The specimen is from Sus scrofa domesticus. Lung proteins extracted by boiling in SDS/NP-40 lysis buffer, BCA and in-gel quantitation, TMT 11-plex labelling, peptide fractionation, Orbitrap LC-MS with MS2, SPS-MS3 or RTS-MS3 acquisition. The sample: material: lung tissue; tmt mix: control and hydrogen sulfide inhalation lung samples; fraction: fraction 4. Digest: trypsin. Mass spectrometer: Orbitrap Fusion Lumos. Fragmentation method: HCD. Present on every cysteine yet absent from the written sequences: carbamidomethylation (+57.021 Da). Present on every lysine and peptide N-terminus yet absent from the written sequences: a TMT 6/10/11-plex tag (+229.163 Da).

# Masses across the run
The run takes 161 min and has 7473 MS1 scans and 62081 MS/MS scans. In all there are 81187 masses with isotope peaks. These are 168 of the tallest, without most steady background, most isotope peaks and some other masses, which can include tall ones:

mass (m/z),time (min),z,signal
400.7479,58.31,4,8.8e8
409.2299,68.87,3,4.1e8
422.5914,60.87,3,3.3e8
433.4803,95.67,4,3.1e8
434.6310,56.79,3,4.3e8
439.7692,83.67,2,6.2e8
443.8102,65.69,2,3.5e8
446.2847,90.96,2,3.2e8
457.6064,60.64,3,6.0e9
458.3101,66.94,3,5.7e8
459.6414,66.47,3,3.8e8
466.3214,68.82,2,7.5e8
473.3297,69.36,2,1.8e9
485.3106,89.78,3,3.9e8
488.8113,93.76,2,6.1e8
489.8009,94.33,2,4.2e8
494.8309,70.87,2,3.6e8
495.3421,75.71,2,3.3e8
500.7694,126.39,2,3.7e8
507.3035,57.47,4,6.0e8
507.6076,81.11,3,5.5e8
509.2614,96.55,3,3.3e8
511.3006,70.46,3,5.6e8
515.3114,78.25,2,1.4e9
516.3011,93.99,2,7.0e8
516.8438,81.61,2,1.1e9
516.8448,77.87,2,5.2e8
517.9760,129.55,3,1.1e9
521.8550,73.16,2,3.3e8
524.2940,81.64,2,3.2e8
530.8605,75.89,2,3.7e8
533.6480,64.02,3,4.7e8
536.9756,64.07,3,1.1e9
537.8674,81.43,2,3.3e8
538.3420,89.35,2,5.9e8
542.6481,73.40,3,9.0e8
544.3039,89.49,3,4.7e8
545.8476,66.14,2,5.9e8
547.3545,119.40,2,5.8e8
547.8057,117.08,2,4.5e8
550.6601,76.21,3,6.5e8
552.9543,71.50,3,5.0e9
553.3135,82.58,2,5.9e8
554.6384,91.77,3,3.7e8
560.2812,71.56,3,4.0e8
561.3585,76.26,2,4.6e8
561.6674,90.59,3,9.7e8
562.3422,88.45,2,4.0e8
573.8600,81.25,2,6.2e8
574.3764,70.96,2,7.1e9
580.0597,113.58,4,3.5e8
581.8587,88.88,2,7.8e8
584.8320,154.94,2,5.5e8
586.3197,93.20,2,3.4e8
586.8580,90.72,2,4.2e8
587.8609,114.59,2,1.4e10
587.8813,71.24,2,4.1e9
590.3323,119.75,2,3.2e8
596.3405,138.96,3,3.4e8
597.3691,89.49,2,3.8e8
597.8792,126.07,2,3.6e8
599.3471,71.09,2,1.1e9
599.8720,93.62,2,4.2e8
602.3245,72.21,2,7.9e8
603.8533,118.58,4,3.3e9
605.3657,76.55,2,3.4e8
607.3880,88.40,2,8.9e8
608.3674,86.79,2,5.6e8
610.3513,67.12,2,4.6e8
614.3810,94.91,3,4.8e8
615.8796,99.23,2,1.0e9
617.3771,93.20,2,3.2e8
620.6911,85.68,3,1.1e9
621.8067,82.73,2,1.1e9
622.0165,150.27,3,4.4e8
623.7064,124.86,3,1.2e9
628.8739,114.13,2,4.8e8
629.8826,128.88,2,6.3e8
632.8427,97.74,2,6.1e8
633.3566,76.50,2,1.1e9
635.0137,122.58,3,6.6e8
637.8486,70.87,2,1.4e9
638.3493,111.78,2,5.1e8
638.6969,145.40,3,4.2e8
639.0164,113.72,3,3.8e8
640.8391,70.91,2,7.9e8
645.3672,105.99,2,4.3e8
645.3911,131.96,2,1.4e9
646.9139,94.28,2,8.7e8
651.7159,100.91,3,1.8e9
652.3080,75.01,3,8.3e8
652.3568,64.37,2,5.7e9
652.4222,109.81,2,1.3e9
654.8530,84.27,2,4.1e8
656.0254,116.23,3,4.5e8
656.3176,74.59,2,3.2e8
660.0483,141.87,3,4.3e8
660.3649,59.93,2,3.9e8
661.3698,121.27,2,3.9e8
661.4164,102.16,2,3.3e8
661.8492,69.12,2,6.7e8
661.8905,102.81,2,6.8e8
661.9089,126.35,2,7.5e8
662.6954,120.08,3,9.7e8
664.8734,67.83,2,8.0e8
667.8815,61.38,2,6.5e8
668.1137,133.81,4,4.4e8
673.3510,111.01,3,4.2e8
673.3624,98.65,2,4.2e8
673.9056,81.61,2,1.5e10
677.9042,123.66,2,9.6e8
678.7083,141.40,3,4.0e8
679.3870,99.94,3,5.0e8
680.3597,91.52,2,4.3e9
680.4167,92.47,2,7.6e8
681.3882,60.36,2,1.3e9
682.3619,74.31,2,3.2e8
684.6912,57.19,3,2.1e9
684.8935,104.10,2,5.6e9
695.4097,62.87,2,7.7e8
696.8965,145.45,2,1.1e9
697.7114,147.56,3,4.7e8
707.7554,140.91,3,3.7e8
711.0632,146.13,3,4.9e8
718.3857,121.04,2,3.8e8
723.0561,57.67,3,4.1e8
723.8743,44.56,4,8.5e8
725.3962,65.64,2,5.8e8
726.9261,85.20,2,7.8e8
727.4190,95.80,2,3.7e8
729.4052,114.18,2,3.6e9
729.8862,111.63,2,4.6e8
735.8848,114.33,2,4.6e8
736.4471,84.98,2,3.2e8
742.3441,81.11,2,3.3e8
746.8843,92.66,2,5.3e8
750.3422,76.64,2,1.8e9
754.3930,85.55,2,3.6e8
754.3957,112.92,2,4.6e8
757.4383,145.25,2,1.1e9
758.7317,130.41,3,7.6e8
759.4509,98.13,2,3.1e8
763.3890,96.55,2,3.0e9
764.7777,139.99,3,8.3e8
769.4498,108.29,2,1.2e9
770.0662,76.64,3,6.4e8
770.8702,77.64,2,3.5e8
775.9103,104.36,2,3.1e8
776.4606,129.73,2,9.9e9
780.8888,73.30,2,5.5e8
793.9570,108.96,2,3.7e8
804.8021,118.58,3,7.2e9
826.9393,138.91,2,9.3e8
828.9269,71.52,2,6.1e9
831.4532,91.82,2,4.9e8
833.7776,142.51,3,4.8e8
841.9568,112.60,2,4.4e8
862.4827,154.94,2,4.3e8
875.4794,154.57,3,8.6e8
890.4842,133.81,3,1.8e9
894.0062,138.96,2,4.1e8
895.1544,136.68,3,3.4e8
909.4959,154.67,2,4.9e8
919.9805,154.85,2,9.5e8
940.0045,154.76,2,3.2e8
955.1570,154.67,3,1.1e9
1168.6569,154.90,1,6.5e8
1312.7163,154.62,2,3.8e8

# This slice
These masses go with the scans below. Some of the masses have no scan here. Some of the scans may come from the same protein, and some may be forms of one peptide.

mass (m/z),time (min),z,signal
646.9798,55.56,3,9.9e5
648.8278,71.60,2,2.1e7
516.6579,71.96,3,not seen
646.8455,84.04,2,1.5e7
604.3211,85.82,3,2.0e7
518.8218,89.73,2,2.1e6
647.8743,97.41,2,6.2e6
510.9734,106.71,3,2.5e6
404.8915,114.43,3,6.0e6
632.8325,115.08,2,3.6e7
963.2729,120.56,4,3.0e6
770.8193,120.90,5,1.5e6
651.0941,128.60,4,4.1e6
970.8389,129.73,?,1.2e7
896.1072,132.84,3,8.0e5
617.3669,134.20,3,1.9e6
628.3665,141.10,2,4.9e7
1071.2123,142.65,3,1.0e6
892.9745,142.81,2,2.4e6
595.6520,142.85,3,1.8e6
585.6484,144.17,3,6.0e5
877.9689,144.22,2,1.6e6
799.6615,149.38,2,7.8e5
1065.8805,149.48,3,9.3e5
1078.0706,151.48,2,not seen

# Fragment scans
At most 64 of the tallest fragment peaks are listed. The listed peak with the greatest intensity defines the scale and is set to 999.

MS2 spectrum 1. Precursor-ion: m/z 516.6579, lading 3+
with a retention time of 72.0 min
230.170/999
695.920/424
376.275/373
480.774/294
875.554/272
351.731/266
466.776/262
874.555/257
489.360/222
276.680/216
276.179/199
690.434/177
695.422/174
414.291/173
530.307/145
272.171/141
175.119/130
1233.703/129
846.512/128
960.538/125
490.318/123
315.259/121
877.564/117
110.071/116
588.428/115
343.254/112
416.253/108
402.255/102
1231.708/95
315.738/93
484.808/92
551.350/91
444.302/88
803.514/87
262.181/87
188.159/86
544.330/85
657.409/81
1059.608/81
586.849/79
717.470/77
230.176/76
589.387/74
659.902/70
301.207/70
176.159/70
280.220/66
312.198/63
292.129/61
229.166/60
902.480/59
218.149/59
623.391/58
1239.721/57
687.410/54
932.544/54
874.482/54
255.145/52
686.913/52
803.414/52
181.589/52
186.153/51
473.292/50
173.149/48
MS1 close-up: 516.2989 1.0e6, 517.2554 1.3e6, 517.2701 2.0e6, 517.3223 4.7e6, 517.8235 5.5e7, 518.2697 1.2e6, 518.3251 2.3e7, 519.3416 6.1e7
Possible identities:
* KDEEVLK [almost certain, 99%]
From: Spliceosome RNA helicase DDX39B (DDX39B, Q29024)
Peak labels: 230.17 -> tag ion | 351.73 -> b2^2 | 376.28 -> y1 | 416.25 -> b3^2 | 480.77 -> b4^2 | 489.36 -> y2 | 530.31 -> b5^2 | 586.85 -> b6^2 | 588.43 -> y3 | 717.47 -> y4 | 846.51 -> y5 | 932.54 -> a4 | 960.54 -> b4 | 1059.61 -> b5

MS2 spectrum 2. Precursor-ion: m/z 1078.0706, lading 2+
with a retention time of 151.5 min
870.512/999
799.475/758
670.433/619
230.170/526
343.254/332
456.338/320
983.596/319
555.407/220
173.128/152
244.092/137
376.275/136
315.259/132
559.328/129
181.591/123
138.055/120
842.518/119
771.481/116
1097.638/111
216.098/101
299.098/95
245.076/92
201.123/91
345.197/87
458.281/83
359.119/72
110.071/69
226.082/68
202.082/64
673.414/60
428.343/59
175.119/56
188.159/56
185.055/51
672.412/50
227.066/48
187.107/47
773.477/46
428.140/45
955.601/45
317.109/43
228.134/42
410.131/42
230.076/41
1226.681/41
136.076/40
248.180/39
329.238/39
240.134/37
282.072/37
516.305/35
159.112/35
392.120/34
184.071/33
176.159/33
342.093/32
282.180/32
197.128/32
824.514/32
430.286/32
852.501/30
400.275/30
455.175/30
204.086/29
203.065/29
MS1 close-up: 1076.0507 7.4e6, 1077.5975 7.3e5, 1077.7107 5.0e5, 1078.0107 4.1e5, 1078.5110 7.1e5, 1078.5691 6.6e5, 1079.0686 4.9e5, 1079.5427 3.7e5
Possible identities: unknown

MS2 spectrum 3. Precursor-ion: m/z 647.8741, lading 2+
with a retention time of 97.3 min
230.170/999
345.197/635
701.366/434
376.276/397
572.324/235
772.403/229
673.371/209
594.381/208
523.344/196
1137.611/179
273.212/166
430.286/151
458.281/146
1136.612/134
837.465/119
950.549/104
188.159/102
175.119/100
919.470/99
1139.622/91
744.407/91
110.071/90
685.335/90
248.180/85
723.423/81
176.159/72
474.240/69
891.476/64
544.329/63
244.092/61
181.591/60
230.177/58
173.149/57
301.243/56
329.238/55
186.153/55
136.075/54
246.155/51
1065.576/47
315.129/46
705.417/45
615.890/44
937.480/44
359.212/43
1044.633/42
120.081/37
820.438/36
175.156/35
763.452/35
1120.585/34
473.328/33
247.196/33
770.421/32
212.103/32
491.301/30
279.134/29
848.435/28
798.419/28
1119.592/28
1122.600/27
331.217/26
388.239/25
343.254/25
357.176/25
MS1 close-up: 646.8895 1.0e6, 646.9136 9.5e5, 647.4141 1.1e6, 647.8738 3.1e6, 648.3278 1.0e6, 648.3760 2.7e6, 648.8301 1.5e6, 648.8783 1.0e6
Possible identities:
* DINEAFK [almost certain, 99%]
From: Transcription factor 4 (TCF4, A0A286ZI80)
Peak labels: 120.08 -> immonium F | 230.17 -> tag ion | 244.09 -> internal-NE | 315.13 -> internal-NEA | 345.20 -> b1 | 357.18 -> internal-INE | 376.28 -> y1 | 430.29 -> a2 | 458.28 -> b2 | 523.34 -> y2 | 544.33 -> a3 | 572.32 -> b3 | 594.38 -> y3 | 673.37 -> a4 | 701.37 -> b4 | 705.42 -> y4-H2O | 723.42 -> y4 | 744.41 -> a5 | 772.40 -> b5 | 820.44 -> y5-NH3 | 837.47 -> y5 | 891.48 -> a6 | 919.47 -> b6 | 950.55 -> y6

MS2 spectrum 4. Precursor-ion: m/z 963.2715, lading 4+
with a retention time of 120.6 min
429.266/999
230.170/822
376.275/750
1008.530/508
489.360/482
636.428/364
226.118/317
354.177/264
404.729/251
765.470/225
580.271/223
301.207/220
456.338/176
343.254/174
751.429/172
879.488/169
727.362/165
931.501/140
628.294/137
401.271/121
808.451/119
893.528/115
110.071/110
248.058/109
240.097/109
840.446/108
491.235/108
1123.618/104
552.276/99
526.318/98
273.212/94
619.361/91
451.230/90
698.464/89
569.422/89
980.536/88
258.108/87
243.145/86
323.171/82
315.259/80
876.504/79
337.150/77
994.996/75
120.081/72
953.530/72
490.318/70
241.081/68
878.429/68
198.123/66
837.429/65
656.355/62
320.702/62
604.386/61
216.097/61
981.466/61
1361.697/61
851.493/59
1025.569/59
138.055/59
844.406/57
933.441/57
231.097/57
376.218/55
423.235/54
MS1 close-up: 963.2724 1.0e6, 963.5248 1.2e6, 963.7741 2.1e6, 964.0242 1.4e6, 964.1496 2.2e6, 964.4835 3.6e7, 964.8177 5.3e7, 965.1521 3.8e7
Possible identities:
* AQPPQGAEPQQPQQHHVLISQVVTEQEFLK [almost certain, 99%]
From: Protein transport protein Sec31A (SEC31A, A0A4X1TIM3)
Peak labels: 110.07 -> immonium H | 120.08 -> immonium F | 198.12 -> internal-QP-CO | 216.10 -> internal-SQ | 226.12 -> internal-QP | 230.17 -> tag ion | 231.10 -> internal-TE | 240.10 -> internal-EQ-H2O | 258.11 -> internal-EQ | 273.21 -> a1 | 301.21 -> b1 | 323.17 -> internal-QPP | 354.18 -> internal-PQQ | 376.28 -> y1 | 401.27 -> a2 | 429.27 -> b2 | 451.23 -> internal-QPPQ | 489.36 -> y2 | 491.24 -> internal-PQQH | 526.32 -> b3 | 580.27 -> internal-PPQGAE | 628.29 -> internal-PQQHH | 636.43 -> y3 | 727.36 -> internal-PQQHHV | 751.43 -> b5 | 765.47 -> y4 | 808.45 -> b6 | 851.49 -> a7 | 876.50 -> y5-NH3 | 879.49 -> b7 | 893.53 -> y5 | 980.54 -> a8 | 995.00 -> b16^2 | 1008.53 -> b8 | 1123.62 -> y7 | 1361.70 -> b11

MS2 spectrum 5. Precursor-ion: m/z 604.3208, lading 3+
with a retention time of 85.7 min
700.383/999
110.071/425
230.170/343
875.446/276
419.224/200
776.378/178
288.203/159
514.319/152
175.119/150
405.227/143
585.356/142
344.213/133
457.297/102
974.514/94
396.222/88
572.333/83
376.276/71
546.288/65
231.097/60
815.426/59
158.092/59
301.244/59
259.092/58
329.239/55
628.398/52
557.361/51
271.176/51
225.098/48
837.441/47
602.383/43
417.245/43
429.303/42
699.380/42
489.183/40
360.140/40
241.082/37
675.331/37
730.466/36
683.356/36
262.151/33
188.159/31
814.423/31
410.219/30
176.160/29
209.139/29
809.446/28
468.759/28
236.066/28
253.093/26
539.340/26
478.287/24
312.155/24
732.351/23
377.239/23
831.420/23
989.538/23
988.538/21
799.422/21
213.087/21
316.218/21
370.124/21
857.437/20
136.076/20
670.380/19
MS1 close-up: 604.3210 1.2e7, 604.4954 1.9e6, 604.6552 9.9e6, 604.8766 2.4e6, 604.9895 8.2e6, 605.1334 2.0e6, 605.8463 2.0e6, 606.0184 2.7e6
Possible identities:
* NLGADHVVTEEELR [almost certain, 99%]
From: Enoyl-[acyl-carrier-protein] reductase, mitochondrial (A0A480PUE0)
Peak labels: 110.07 -> immonium H | 158.09 -> y1-NH3 | 175.12 -> y1 | 213.09 -> internal-TE-H2O | 225.10 -> internal-DH-CO | 230.17 -> tag ion | 231.10 -> internal-TE | 241.08 -> internal-EE-H2O | 253.09 -> internal-DH | 259.09 -> internal-EE | 271.18 -> y2-NH3 | 288.20 -> y2 | 316.22 -> a1 | 344.21 -> b1 | 360.14 -> internal-TEE | 410.22 -> b6-H2O^2 | 417.25 -> y3 | 419.22 -> b6^2 | 429.30 -> a2 | 457.30 -> b2 | 468.76 -> b7^2 | 489.18 -> internal-TEEE | 514.32 -> b3 | 546.29 -> y4 | 557.36 -> a4 | 585.36 -> b4 | 675.33 -> y5 | 683.36 -> b5-NH3 | 700.38 -> b5 | 776.38 -> y6 | 809.45 -> a6 | 837.44 -> b6 | 857.44 -> y7-H2O | 875.45 -> y7 | 974.51 -> y8

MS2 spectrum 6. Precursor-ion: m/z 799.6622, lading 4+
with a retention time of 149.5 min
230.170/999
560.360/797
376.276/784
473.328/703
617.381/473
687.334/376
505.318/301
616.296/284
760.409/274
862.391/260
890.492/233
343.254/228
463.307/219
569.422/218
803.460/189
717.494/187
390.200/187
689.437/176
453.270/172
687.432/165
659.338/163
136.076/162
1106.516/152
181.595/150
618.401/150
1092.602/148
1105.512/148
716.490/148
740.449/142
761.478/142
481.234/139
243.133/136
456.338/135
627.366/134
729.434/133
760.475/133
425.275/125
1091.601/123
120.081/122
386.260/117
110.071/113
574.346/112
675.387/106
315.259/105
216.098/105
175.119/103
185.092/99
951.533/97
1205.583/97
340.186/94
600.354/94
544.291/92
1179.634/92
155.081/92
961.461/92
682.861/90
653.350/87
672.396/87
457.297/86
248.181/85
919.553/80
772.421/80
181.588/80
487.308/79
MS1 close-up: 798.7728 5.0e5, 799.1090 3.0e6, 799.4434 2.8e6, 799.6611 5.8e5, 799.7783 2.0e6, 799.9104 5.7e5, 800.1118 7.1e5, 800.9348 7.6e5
Possible identities:
* MDSQGNVSGVLIAGGEN[Deamidated]GNTILYDPSK [more likely than not, 70%]
* MDSQGNVSGVLIAGGENGN[Deamidated]TILYDPSK [less likely, 15%]
From: Protein transport protein Sec31A (SEC31A, A0A4X1TIM3)
Peak labels, taking the likeliest candidate: 136.08 -> immonium Y | 230.17 -> tag ion | 376.28 -> y1 | 463.31 -> y2 | 560.36 -> y3 | 675.39 -> y4 | 862.39 -> b6 | 951.53 -> y6 | 961.46 -> b7 | 1105.51 -> b9 | 1106.52 -> b9 isotope

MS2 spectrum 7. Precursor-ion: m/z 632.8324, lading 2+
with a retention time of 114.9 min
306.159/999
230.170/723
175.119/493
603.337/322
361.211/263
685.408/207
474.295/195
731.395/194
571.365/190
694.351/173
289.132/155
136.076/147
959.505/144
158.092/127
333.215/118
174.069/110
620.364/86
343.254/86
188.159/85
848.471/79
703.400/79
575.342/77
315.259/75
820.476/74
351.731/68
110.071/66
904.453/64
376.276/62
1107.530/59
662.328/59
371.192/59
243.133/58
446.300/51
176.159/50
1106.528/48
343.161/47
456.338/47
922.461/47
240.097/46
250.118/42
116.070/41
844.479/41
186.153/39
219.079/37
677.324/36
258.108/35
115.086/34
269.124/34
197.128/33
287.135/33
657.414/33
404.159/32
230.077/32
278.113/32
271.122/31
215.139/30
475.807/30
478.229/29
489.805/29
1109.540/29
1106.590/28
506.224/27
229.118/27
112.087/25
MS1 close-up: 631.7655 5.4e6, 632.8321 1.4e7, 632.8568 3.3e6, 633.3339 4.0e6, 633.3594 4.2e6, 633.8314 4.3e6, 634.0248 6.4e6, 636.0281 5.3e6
Possible identities:
* MLEQLDMR [almost certain, 99%]
From: Spliceosome RNA helicase DDX39B (DDX39B, Q29024)
Peak labels: 112.09 -> immonium R-NH3 | 158.09 -> y1-NH3 | 175.12 -> y1 | 215.14 -> internal-LE-CO | 229.12 -> internal-LD | 230.17 -> tag ion | 240.10 -> internal-EQ-H2O | 243.13 -> internal-LE | 258.11 -> internal-EQ | 289.13 -> y2-NH3 | 306.16 -> y2 | 333.22 -> a1 | 361.21 -> b1 | 371.19 -> internal-LEQ | 404.16 -> y3-NH3 | 446.30 -> a2 | 474.30 -> b2 | 575.34 -> a3 | 603.34 -> b3 | 662.33 -> y5 | 703.40 -> a4 | 731.40 -> b4 | 844.48 -> b5 | 904.45 -> y7 | 959.51 -> b6

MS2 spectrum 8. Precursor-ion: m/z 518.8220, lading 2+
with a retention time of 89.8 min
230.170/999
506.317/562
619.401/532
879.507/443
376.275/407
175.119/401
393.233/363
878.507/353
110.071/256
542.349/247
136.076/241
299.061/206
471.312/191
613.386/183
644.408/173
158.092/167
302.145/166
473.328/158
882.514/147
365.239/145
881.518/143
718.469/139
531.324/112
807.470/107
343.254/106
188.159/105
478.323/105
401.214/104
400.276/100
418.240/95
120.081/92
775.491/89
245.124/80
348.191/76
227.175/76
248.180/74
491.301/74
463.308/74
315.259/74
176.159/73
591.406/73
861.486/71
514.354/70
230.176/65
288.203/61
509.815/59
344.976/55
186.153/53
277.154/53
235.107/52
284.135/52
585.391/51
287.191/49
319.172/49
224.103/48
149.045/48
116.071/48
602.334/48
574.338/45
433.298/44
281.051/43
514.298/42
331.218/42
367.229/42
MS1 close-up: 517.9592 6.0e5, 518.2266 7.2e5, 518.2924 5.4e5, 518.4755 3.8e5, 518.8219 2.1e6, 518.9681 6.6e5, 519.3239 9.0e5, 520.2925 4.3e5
Possible identities:
* YILVGSR [almost certain, 99%]
From: N-acetylated alpha-linked acidic dipeptidase like 2 (A0A8D0SUL0)
Peak labels: 136.08 -> immonium Y | 158.09 -> y1-NH3 | 175.12 -> y1 | 230.17 -> tag ion | 245.12 -> y2-NH3 | 302.15 -> y3-NH3 | 319.17 -> y3 | 365.24 -> a1 | 393.23 -> b1 | 401.21 -> y4-NH3 | 418.24 -> y4 | 478.32 -> a2 | 506.32 -> b2 | 509.82 -> precursor-H2O^2 | 514.30 -> y5-NH3 | 531.32 -> y5 | 591.41 -> a3 | 619.40 -> b3 | 644.41 -> y6 | 718.47 -> b4 | 775.49 -> b5

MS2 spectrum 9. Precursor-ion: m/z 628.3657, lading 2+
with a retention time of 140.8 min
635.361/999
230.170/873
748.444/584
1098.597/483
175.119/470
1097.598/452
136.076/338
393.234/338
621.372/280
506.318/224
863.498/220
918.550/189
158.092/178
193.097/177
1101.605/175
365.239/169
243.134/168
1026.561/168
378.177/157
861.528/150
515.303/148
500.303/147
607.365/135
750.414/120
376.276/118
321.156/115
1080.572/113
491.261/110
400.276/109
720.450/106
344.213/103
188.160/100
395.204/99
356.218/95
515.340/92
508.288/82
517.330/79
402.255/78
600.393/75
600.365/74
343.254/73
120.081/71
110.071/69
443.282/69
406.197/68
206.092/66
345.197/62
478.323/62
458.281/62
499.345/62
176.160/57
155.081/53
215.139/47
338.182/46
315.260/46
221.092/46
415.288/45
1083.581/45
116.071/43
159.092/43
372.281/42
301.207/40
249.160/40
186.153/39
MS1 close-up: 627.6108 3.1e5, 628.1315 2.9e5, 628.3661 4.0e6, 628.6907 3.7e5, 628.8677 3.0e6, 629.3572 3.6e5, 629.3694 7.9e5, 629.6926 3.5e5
Possible identities:
* YLELLGYR [almost certain, 99%]
From: Protein transport protein Sec31A (SEC31A, A0A4X1TIM3)
Peak labels: 136.08 -> immonium Y | 158.09 -> y1-NH3 | 175.12 -> y1 | 193.10 -> internal-GY-CO | 215.14 -> internal-LE-CO | 221.09 -> internal-GY | 230.17 -> tag ion | 243.13 -> internal-LE | 321.16 -> y2-NH3 | 338.18 -> y2 | 356.22 -> internal-LEL | 365.24 -> a1 | 378.18 -> y3-NH3 | 393.23 -> b1 | 395.20 -> y3 | 478.32 -> a2 | 491.26 -> y4-NH3 | 506.32 -> b2 | 508.29 -> y4 | 607.37 -> a3 | 621.37 -> y5 | 635.36 -> b3 | 720.45 -> a4 | 748.44 -> b4 | 750.41 -> y6 | 861.53 -> b5 | 863.50 -> y7 | 918.55 -> b6

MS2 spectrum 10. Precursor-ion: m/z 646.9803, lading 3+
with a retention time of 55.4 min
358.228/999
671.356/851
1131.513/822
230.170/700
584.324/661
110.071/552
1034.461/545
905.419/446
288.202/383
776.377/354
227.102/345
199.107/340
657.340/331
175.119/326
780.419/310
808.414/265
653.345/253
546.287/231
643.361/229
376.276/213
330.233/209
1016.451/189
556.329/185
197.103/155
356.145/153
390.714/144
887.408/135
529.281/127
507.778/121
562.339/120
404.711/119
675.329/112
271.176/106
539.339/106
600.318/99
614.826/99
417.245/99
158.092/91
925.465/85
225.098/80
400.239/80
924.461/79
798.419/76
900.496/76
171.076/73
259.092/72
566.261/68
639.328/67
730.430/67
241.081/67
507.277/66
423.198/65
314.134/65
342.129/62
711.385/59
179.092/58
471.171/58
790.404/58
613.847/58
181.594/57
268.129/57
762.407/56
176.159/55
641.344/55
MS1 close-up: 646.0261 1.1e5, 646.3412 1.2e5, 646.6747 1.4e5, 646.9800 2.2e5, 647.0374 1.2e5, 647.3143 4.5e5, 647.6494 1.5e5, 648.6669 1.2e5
Possible identities:
* QPESHPEETEEELR [almost certain, 99%]
From: Histone deacetylase (A0A8D2CI33)
Peak labels: 110.07 -> immonium H | 158.09 -> y1-NH3 | 175.12 -> y1 | 197.10 -> internal-SH-CO | 199.11 -> internal-PE-CO | 225.10 -> internal-SH | 227.10 -> internal-PE | 230.17 -> tag ion | 241.08 -> internal-EE-H2O | 259.09 -> internal-EE | 271.18 -> y2-NH3 | 288.20 -> y2 | 314.13 -> internal-PES | 330.23 -> a1 | 356.15 -> internal-PEE | 358.23 -> b1 | 404.71 -> b5^2 | 417.25 -> y3 | 546.29 -> y4 | 556.33 -> a3 | 566.26 -> y9^2 | 584.32 -> b3 | 643.36 -> a4 | 653.35 -> b4-H2O | 671.36 -> b4 | 675.33 -> y5 | 776.38 -> y6 | 780.42 -> a5 | 790.40 -> b5-H2O | 808.41 -> b5 | 887.41 -> y7-H2O | 905.42 -> y7 | 1016.45 -> y8-H2O | 1034.46 -> y8 | 1131.51 -> y9

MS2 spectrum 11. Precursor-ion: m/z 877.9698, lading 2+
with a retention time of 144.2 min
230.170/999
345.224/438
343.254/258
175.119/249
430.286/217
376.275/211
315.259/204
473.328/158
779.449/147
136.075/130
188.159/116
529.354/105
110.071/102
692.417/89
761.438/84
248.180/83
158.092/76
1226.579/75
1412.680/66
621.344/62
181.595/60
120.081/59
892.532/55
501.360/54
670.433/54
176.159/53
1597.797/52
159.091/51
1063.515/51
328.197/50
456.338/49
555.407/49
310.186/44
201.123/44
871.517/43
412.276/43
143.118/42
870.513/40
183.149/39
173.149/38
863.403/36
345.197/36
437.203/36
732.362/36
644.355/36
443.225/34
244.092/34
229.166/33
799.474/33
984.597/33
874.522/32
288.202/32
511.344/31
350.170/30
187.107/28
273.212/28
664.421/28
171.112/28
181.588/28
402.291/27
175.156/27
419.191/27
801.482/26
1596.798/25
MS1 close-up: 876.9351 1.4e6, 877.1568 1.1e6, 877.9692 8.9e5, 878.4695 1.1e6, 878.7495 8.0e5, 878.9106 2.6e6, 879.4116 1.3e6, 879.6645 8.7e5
Possible identities:
* ISVYSIMGGSADGLR [almost certain, 99%]
From: Protein transport protein Sec31A (SEC31A, A0A4X1TIM3)
Peak labels: 136.08 -> immonium Y | 143.12 -> internal-GL-CO | 158.09 -> y1-NH3 | 171.11 -> internal-GL | 175.12 -> y1 | 187.11 -> internal-SV | 201.12 -> internal-SI | 230.17 -> tag ion | 244.09 -> internal-ADG | 288.20 -> y2 | 315.26 -> a1 | 328.20 -> y3-NH3 | 343.25 -> b1 | 345.22 -> y3 | 350.17 -> internal-SVY | 402.29 -> a2 | 412.28 -> b2-H2O | 430.29 -> b2 | 437.20 -> internal-SVYS | 443.23 -> y4-NH3 | 501.36 -> a3 | 511.34 -> b3-H2O | 529.35 -> b3 | 664.42 -> a4 | 692.42 -> b4 | 732.36 -> y8 | 761.44 -> b5-H2O | 779.45 -> b5 | 863.40 -> y9 | 874.52 -> b6-H2O | 892.53 -> b6 | 1063.52 -> y11 | 1226.58 -> y12 | 1412.68 -> y14

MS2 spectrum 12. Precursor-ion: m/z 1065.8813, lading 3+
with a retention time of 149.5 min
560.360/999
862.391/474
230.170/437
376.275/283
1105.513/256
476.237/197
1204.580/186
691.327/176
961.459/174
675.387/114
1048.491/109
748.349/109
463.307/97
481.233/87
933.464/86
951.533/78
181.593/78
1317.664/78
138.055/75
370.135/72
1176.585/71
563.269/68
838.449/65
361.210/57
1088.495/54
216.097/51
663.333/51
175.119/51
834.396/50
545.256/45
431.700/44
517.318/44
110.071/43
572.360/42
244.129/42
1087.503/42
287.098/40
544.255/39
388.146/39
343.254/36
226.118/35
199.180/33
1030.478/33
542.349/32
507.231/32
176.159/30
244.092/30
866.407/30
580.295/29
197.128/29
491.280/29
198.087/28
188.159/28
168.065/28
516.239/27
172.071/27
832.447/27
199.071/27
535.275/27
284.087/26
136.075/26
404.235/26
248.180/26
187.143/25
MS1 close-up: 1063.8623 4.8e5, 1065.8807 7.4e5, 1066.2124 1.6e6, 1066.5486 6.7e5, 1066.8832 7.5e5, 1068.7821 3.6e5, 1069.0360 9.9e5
Possible identities:
* MDSQGNVSGVLIAGGEN[Deamidated]GNTILYDPSK [more likely than not, 75%]
* MDSQGNVSGVLIAGGENGN[Deamidated]TILYDPSK [less likely, 15%]
From: Protein transport protein Sec31A (SEC31A, A0A4X1TIM3)
Peak labels, taking the likeliest candidate: 136.08 -> immonium Y | 172.07 -> internal-GN | 198.09 -> internal-SQ-H2O | 216.10 -> internal-SQ | 226.12 -> internal-VSG-H2O | 230.17 -> tag ion | 244.09 -> internal-GGE | 244.13 -> internal-VSG | 287.10 -> internal-N[Deamidated]GN | 361.21 -> b1 | 376.28 -> y1 | 388.15 -> internal-DSQG | 463.31 -> y2 | 476.24 -> b2 | 535.28 -> a3 | 542.35 -> y3-H2O | 545.26 -> b3-H2O | 560.36 -> y3 | 563.27 -> b3 | 663.33 -> a4 | 675.39 -> y4 | 691.33 -> b4 | 748.35 -> b5 | 834.40 -> a6 | 838.45 -> y5 | 862.39 -> b6 | 933.46 -> a7 | 951.53 -> y6 | 961.46 -> b7 | 1030.48 -> b8-H2O | 1048.49 -> b8 | 1087.50 -> b9-H2O | 1088.50 -> b9-NH3 | 1105.51 -> b9 | 1176.59 -> a10 | 1204.58 -> b10 | 1317.66 -> b11

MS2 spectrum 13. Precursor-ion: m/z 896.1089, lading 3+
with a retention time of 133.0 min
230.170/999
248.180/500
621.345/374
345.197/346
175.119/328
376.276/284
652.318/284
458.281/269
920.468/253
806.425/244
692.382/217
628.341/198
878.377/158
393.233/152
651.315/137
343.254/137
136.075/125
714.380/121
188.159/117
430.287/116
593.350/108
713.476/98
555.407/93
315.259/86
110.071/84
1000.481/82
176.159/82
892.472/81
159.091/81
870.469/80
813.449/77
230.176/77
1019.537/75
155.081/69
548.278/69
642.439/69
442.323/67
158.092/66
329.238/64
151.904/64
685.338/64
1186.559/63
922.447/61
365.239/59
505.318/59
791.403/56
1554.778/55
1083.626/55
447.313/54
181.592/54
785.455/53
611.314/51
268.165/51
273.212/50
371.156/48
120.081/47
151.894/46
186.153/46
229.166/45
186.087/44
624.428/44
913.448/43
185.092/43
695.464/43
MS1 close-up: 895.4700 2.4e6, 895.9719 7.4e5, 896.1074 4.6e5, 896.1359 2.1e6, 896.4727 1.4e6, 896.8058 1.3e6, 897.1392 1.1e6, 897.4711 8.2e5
Possible identities:
* LPCGGVGVDSDTIWSEVHSSGAAR [highly likely, 90%]
From: Histone deacetylase (A0A8D2CI33)
Peak labels: 110.07 -> immonium H | 158.09 -> y1-NH3 | 159.09 -> immonium W | 175.12 -> y1 | 230.17 -> tag ion | 315.26 -> a1 | 343.25 -> b1 | 548.28 -> y6 | 685.34 -> y7 | 714.38 -> b5 | 785.46 -> a6 | 813.45 -> b6 | 870.47 -> b7 | 913.45 -> y9 | 1000.48 -> y10 | 1186.56 -> y11

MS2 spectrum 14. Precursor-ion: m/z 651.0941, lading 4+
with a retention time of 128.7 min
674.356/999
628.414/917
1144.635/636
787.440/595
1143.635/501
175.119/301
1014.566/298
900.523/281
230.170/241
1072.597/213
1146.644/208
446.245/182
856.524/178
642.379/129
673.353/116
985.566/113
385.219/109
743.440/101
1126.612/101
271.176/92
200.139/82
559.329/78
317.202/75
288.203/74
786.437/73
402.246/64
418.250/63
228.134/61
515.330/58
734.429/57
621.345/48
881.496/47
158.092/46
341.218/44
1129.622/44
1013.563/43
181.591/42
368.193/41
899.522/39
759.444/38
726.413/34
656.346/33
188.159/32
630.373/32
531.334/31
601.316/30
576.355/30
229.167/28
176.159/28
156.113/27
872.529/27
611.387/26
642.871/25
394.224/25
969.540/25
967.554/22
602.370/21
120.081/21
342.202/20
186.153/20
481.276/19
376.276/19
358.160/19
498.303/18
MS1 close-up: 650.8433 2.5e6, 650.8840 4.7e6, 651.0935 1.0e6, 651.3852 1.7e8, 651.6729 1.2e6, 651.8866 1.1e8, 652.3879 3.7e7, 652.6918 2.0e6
Possible identities:
* ELSDLLDFSAM[Oxidation]FSPPVSSGK [highly likely, 90%]
From: Transcription factor 4 (TCF4, A0A286ZI80)
Peak labels: 120.08 -> immonium F | 230.17 -> tag ion | 342.20 -> internal-DLL | 376.28 -> y1 | 402.25 -> y6^2 | 531.33 -> a3 | 559.33 -> b3 | 656.35 -> b4-H2O | 674.36 -> b4 | 759.44 -> a5 | 787.44 -> b5 | 872.53 -> a6 | 900.52 -> b6

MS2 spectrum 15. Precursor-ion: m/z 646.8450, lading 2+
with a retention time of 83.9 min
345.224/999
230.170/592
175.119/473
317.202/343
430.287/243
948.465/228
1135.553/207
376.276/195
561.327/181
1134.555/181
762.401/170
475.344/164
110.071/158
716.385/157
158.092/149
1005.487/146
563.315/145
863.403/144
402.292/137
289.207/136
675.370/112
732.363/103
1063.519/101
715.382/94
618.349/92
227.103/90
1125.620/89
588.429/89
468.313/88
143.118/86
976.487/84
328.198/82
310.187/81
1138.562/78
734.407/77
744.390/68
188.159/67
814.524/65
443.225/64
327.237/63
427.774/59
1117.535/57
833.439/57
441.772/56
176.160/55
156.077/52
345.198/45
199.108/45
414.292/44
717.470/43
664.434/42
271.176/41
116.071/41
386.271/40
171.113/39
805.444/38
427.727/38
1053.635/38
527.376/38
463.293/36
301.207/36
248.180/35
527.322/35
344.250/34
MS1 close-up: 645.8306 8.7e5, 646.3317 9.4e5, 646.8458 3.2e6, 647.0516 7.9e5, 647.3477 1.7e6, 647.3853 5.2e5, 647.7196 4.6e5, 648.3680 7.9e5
Relative to scan 11, this peptide measures about 462.25 Da lighter. Recurring here: scan 11's y1, y3, y8 and y9. Moved by the same mass: scan 11's b5 to 317.20 (b1 here), b6 to 430.29 (b2 here).
Possible identities:
* SIMGGSADGLR [almost certain, 99%]
From: Protein transport protein Sec31A (SEC31A, A0A4X1TIM3)
Peak labels: 143.12 -> internal-GL-CO | 158.09 -> y1-NH3 | 171.11 -> internal-GL | 175.12 -> y1 | 230.17 -> tag ion | 271.18 -> y2-NH3 | 289.21 -> a1 | 317.20 -> b1 | 328.20 -> y3-NH3 | 345.22 -> y3 | 402.29 -> a2 | 430.29 -> b2 | 443.23 -> y4-NH3 | 561.33 -> b3 | 618.35 -> b4 | 675.37 -> b5 | 732.36 -> y8 | 734.41 -> a6 | 744.39 -> b6-H2O | 762.40 -> b6 | 805.44 -> a7 | 833.44 -> b7 | 863.40 -> y9 | 948.47 -> b8 | 976.49 -> y10 | 1005.49 -> b9

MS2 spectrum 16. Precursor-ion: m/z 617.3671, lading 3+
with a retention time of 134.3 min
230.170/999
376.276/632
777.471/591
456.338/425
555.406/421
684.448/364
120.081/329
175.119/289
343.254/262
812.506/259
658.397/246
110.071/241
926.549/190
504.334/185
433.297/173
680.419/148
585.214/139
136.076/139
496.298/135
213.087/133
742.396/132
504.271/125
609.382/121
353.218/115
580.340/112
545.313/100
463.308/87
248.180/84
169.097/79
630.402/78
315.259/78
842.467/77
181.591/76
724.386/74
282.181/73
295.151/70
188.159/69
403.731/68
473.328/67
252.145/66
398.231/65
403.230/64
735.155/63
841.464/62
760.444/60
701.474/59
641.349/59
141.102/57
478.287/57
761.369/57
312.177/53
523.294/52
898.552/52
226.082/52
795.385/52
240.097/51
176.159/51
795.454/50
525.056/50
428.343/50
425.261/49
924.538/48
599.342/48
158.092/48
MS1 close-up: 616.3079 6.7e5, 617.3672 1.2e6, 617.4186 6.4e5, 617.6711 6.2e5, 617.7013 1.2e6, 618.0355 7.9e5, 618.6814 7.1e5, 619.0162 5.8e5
Possible identities:
* LLVEQNFPAIAIHR [almost certain, 99%]
From: Spliceosome RNA helicase DDX39B (DDX39B, Q29024)
Peak labels: 110.07 -> immonium H | 120.08 -> immonium F | 141.10 -> internal-PA-CO | 158.09 -> y1-NH3 | 169.10 -> internal-PA | 175.12 -> y1 | 230.17 -> tag ion | 282.18 -> internal-PAI | 295.15 -> y2-NH3 | 312.18 -> y2 | 315.26 -> a1 | 343.25 -> b1 | 353.22 -> internal-PAIA | 425.26 -> y3 | 428.34 -> a2 | 456.34 -> b2 | 478.29 -> y4-H2O | 496.30 -> y4 | 555.41 -> b3 | 609.38 -> y5 | 680.42 -> y6 | 684.45 -> b4 | 760.44 -> y7-NH3 | 777.47 -> y7 | 812.51 -> b5 | 898.55 -> a6 | 924.54 -> y8 | 926.55 -> b6

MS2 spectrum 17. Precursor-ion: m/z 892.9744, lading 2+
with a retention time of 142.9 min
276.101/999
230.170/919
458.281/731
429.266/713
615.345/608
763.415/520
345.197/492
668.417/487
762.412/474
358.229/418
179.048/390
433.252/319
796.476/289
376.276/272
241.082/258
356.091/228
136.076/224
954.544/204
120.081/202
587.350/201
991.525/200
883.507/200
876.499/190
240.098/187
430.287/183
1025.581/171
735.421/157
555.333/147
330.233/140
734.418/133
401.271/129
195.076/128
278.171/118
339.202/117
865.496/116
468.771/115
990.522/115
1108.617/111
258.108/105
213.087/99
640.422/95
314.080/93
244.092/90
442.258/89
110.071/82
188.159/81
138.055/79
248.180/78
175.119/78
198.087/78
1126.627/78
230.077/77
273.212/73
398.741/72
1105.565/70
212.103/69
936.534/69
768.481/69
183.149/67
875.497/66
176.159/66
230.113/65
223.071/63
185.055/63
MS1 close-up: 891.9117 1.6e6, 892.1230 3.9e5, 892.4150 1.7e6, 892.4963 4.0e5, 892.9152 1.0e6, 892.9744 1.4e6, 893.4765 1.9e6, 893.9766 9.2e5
Possible identities:
* DIPLQSAATLGVNPC [almost certain, 99%]
From: Enoyl-[acyl-carrier-protein] reductase, mitochondrial (A0A480PUE0)
Peak labels: 179.05 -> y1 | 212.10 -> internal-SAA-H2O | 230.11 -> internal-SAA | 230.17 -> tag ion | 276.10 -> y2 | 339.20 -> internal-PLQ | 345.20 -> b1 | 430.29 -> a2 | 458.28 -> b2 | 555.33 -> b3 | 640.42 -> a4 | 668.42 -> b4 | 768.48 -> a5 | 796.48 -> b5 | 865.50 -> b6-H2O | 883.51 -> b6 | 936.53 -> b7-H2O | 954.54 -> b7 | 1025.58 -> b8 | 1108.62 -> b9-H2O | 1126.63 -> b9

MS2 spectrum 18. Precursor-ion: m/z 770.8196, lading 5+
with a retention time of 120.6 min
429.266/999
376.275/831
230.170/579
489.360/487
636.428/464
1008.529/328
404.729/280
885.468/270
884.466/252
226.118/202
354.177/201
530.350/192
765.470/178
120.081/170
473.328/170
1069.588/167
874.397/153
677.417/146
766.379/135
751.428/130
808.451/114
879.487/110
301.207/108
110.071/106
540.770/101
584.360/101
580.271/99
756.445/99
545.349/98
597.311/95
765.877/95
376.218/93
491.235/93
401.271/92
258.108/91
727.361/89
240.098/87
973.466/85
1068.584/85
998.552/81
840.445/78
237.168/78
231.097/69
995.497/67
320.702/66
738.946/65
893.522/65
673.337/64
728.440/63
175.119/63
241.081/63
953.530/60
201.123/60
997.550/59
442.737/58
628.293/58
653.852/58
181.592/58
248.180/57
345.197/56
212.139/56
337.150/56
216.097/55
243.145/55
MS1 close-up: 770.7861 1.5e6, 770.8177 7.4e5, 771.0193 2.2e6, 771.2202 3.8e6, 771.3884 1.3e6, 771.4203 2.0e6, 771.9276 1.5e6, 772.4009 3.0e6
Same neutral mass as scan 4, at another charge and at about the same time. Recurring here: that scan's b6, b7, b8, y1, y2, y3, y4 and y5.
Possible identities:
* AQPPQGAEPQQPQQHHVLISQVVTEQEFLK [highly likely, 90%]
From: Protein transport protein Sec31A (SEC31A, A0A4X1TIM3)
Peak labels: 110.07 -> immonium H | 120.08 -> immonium F | 201.12 -> internal-IS | 216.10 -> internal-SQ | 226.12 -> internal-QP | 230.17 -> tag ion | 231.10 -> internal-TE | 240.10 -> internal-EQ-H2O | 258.11 -> internal-EQ | 301.21 -> b1 | 354.18 -> internal-PQQ | 376.28 -> y1 | 401.27 -> a2 | 429.27 -> b2 | 489.36 -> y2 | 491.24 -> internal-PQQH | 580.27 -> internal-PPQGAE | 628.29 -> internal-PQQHH | 636.43 -> y3 | 727.36 -> internal-PQQHHV | 751.43 -> b5 | 765.47 -> y4 | 808.45 -> b6 | 879.49 -> b7 | 893.52 -> y5 | 1008.53 -> b8

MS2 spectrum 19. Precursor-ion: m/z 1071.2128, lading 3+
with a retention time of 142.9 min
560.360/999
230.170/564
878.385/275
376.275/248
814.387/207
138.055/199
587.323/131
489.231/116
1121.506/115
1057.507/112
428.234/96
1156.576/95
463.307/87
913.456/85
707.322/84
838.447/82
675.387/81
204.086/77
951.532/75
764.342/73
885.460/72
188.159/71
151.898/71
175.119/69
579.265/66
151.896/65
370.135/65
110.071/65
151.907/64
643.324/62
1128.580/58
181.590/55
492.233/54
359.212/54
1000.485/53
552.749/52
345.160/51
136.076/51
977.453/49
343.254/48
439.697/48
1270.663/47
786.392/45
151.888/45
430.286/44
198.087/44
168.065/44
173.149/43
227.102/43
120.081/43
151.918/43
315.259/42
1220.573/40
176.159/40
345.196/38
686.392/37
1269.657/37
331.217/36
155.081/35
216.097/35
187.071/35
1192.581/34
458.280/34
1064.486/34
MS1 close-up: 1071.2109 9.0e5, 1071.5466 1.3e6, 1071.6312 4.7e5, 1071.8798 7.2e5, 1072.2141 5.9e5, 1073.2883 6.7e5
Possible identities:
* M[Oxidation]DSQGNVSGVLIAGGEN[Deamidated]GNTILYDPSK [more likely than not, 75%]
* M[Oxidation]DSQGNVSGVLIAGGENGN[Deamidated]TILYDPSK [less likely, 15%]
From: Protein transport protein Sec31A (SEC31A, A0A4X1TIM3)
Peak labels, taking the likeliest candidate: 136.08 -> immonium Y | 187.07 -> internal-GE | 198.09 -> internal-SQ-H2O | 216.10 -> internal-SQ | 230.17 -> tag ion | 376.28 -> y1 | 428.23 -> b2-CH4SO | 463.31 -> y2 | 489.23 -> internal-LYDP | 492.23 -> b2 | 560.36 -> y3 | 579.27 -> b3 | 643.32 -> b4-CH4SO | 675.39 -> y4 | 707.32 -> b4 | 764.34 -> b5 | 814.39 -> b6-CH4SO | 838.45 -> y5 | 878.39 -> b6 | 913.46 -> b7-CH4SO | 951.53 -> y6 | 977.45 -> b7 | 1000.49 -> b8-CH4SO | 1057.51 -> b9-CH4SO | 1064.49 -> b8 | 1121.51 -> b9 | 1156.58 -> b10-CH4SO | 1192.58 -> a10 | 1220.57 -> b10 | 1269.66 -> b11-CH4SO | 1270.66 -> b11-CH4SO isotope

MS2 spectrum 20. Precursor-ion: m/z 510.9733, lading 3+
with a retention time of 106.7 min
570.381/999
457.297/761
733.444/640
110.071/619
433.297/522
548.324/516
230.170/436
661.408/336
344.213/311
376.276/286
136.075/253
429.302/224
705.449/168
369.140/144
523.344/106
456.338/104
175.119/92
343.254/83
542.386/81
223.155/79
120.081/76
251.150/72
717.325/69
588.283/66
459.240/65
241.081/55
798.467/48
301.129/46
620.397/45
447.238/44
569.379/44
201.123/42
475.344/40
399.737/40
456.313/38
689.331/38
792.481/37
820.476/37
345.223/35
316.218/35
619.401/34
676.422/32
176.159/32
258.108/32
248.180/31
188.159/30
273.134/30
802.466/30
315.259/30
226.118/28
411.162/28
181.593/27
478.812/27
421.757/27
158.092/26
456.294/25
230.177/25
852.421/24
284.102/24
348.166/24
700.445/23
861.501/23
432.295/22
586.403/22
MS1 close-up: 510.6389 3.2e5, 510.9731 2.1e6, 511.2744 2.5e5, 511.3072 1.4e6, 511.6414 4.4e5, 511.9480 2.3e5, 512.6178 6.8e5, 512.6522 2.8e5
Possible identities:
* NILYHLDGK [almost certain, 99%]
From: N-acetylated alpha-linked acidic dipeptidase like 2 (A0A8D0SUL0)
Peak labels: 110.07 -> immonium H | 136.08 -> immonium Y | 223.16 -> internal-HL-CO | 230.17 -> tag ion | 251.15 -> internal-HL | 273.13 -> internal-YH-CO | 301.13 -> internal-YH | 316.22 -> a1 | 344.21 -> b1 | 376.28 -> y1 | 399.74 -> y5^2 | 429.30 -> a2 | 433.30 -> y2 | 457.30 -> b2 | 542.39 -> a3 | 548.32 -> y3 | 570.38 -> b3 | 661.41 -> y4 | 705.45 -> a4 | 733.44 -> b4 | 798.47 -> y5

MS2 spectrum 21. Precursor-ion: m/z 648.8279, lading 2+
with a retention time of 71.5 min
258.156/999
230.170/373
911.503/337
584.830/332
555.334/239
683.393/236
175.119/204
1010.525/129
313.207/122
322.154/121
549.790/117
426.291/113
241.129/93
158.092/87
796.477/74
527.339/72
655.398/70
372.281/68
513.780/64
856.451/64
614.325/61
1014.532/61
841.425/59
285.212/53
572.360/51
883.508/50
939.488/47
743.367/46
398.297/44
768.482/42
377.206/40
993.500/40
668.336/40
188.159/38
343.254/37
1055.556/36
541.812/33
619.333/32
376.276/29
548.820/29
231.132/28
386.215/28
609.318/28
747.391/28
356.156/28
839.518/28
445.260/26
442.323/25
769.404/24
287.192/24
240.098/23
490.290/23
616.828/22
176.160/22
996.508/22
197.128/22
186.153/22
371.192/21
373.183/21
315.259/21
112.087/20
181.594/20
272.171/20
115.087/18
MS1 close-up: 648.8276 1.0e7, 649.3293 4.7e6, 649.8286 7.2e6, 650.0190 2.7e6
Possible identities:
* M[Oxidation]LEQLDM[Oxidation]R [highly likely, 90%]
From: Spliceosome RNA helicase DDX39B (DDX39B, Q29024)
Peak labels: 112.09 -> immonium R-NH3 | 158.09 -> y1-NH3 | 175.12 -> y1 | 230.17 -> tag ion | 258.16 -> y2-CH4SO | 322.15 -> y2 | 373.18 -> y3-CH4SO | 377.21 -> b1 | 426.29 -> b2-CH4SO | 490.29 -> b2 | 555.33 -> b3-CH4SO | 614.33 -> y5-CH4SO | 616.83 -> precursor-CH4SO^2 | 619.33 -> b3 | 683.39 -> b4-CH4SO | 743.37 -> y6-CH4SO | 747.39 -> b4 | 796.48 -> b5-CH4SO | 856.45 -> y7-CH4SO | 911.50 -> b6-CH4SO

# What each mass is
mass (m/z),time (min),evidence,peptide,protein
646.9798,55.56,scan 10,QPESHPEETEEELR,Histone deacetylase (A0A8D2CI33)
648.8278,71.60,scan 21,M[Oxidation]LEQLDM[Oxidation]R,DDX39B
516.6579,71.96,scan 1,KDEEVLK,DDX39B
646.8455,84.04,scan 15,SIMGGSADGLR,SEC31A
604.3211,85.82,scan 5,NLGADHVVTEEELR,"Enoyl-[acyl-carrier-protein] reductase, mitochondrial (A0A480PUE0)"
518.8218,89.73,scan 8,YILVGSR,N-acetylated alpha-linked acidic dipeptidase like 2 (A0A8D0SUL0)
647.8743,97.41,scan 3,DINEAFK,TCF4
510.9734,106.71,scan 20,NILYHLDGK,N-acetylated alpha-linked acidic dipeptidase like 2 (A0A8D0SUL0)
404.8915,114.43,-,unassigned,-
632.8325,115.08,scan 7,MLEQLDMR,DDX39B
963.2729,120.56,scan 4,AQPPQGAEPQQPQQHHVLISQVVTEQEFLK,SEC31A
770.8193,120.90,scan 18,AQPPQGAEPQQPQQHHVLISQVVTEQEFLK,SEC31A
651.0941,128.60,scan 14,ELSDLLDFSAM[Oxidation]FSPPVSSGK,TCF4
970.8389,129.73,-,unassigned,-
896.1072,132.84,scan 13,LPCGGVGVDSDTIWSEVHSSGAAR,Histone deacetylase (A0A8D2CI33)
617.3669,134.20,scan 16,LLVEQNFPAIAIHR,DDX39B
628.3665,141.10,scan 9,YLELLGYR,SEC31A
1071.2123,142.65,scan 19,M[Oxidation]DSQGNVSGVLIAGGEN[Deamidated]GNTILYDPSK (uncertain),SEC31A
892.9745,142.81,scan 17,DIPLQSAATLGVNPC,"Enoyl-[acyl-carrier-protein] reductase, mitochondrial (A0A480PUE0)"
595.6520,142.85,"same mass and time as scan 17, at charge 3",DIPLQSAATLGVNPC,"Enoyl-[acyl-carrier-protein] reductase, mitochondrial (A0A480PUE0)"
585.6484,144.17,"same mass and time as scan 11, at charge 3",ISVYSIMGGSADGLR,SEC31A
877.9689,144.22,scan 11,ISVYSIMGGSADGLR,SEC31A
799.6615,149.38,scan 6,MDSQGNVSGVLIAGGEN[Deamidated]GNTILYDPSK (uncertain),SEC31A
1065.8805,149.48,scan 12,MDSQGNVSGVLIAGGEN[Deamidated]GNTILYDPSK (uncertain),SEC31A
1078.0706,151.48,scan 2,unassigned,-

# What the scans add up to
- Scans 1, 7, 16 and 21: 3 peptides of Spliceosome RNA helicase DDX39B (DDX39B, Q29024). These scans cover residues 156-162, 201-208 and 306-319 of its 428 residues.
- Scans 3 and 14: 2 peptides of Transcription factor 4 (TCF4, A0A286ZI80). These scans cover residues 102-121 and 670-676 of its 758 residues.
- Scans 4, 6, 9, 11, 12, 15, 18 and 19: 5 peptides of Protein transport protein Sec31A (SEC31A, A0A4X1TIM3). These scans cover residues 79-105, 328-342, 412-441 and 490-497 of its 1264 residues.
- Scans 5 and 17: 2 peptides of Enoyl-[acyl-carrier-protein] reductase, mitochondrial (A0A480PUE0). These scans cover residues 156-170 and 231-244 of its 347 residues.
- Scans 8 and 20: 2 peptides of N-acetylated alpha-linked acidic dipeptidase like 2 (A0A8D0SUL0). These scans cover residues 463-469 and 749-757 of its 813 residues.
- Scans 10 and 13: 2 peptides of Histone deacetylase (A0A8D2CI33). These scans cover residues 594-607 and 820-843 of its 1155 residues.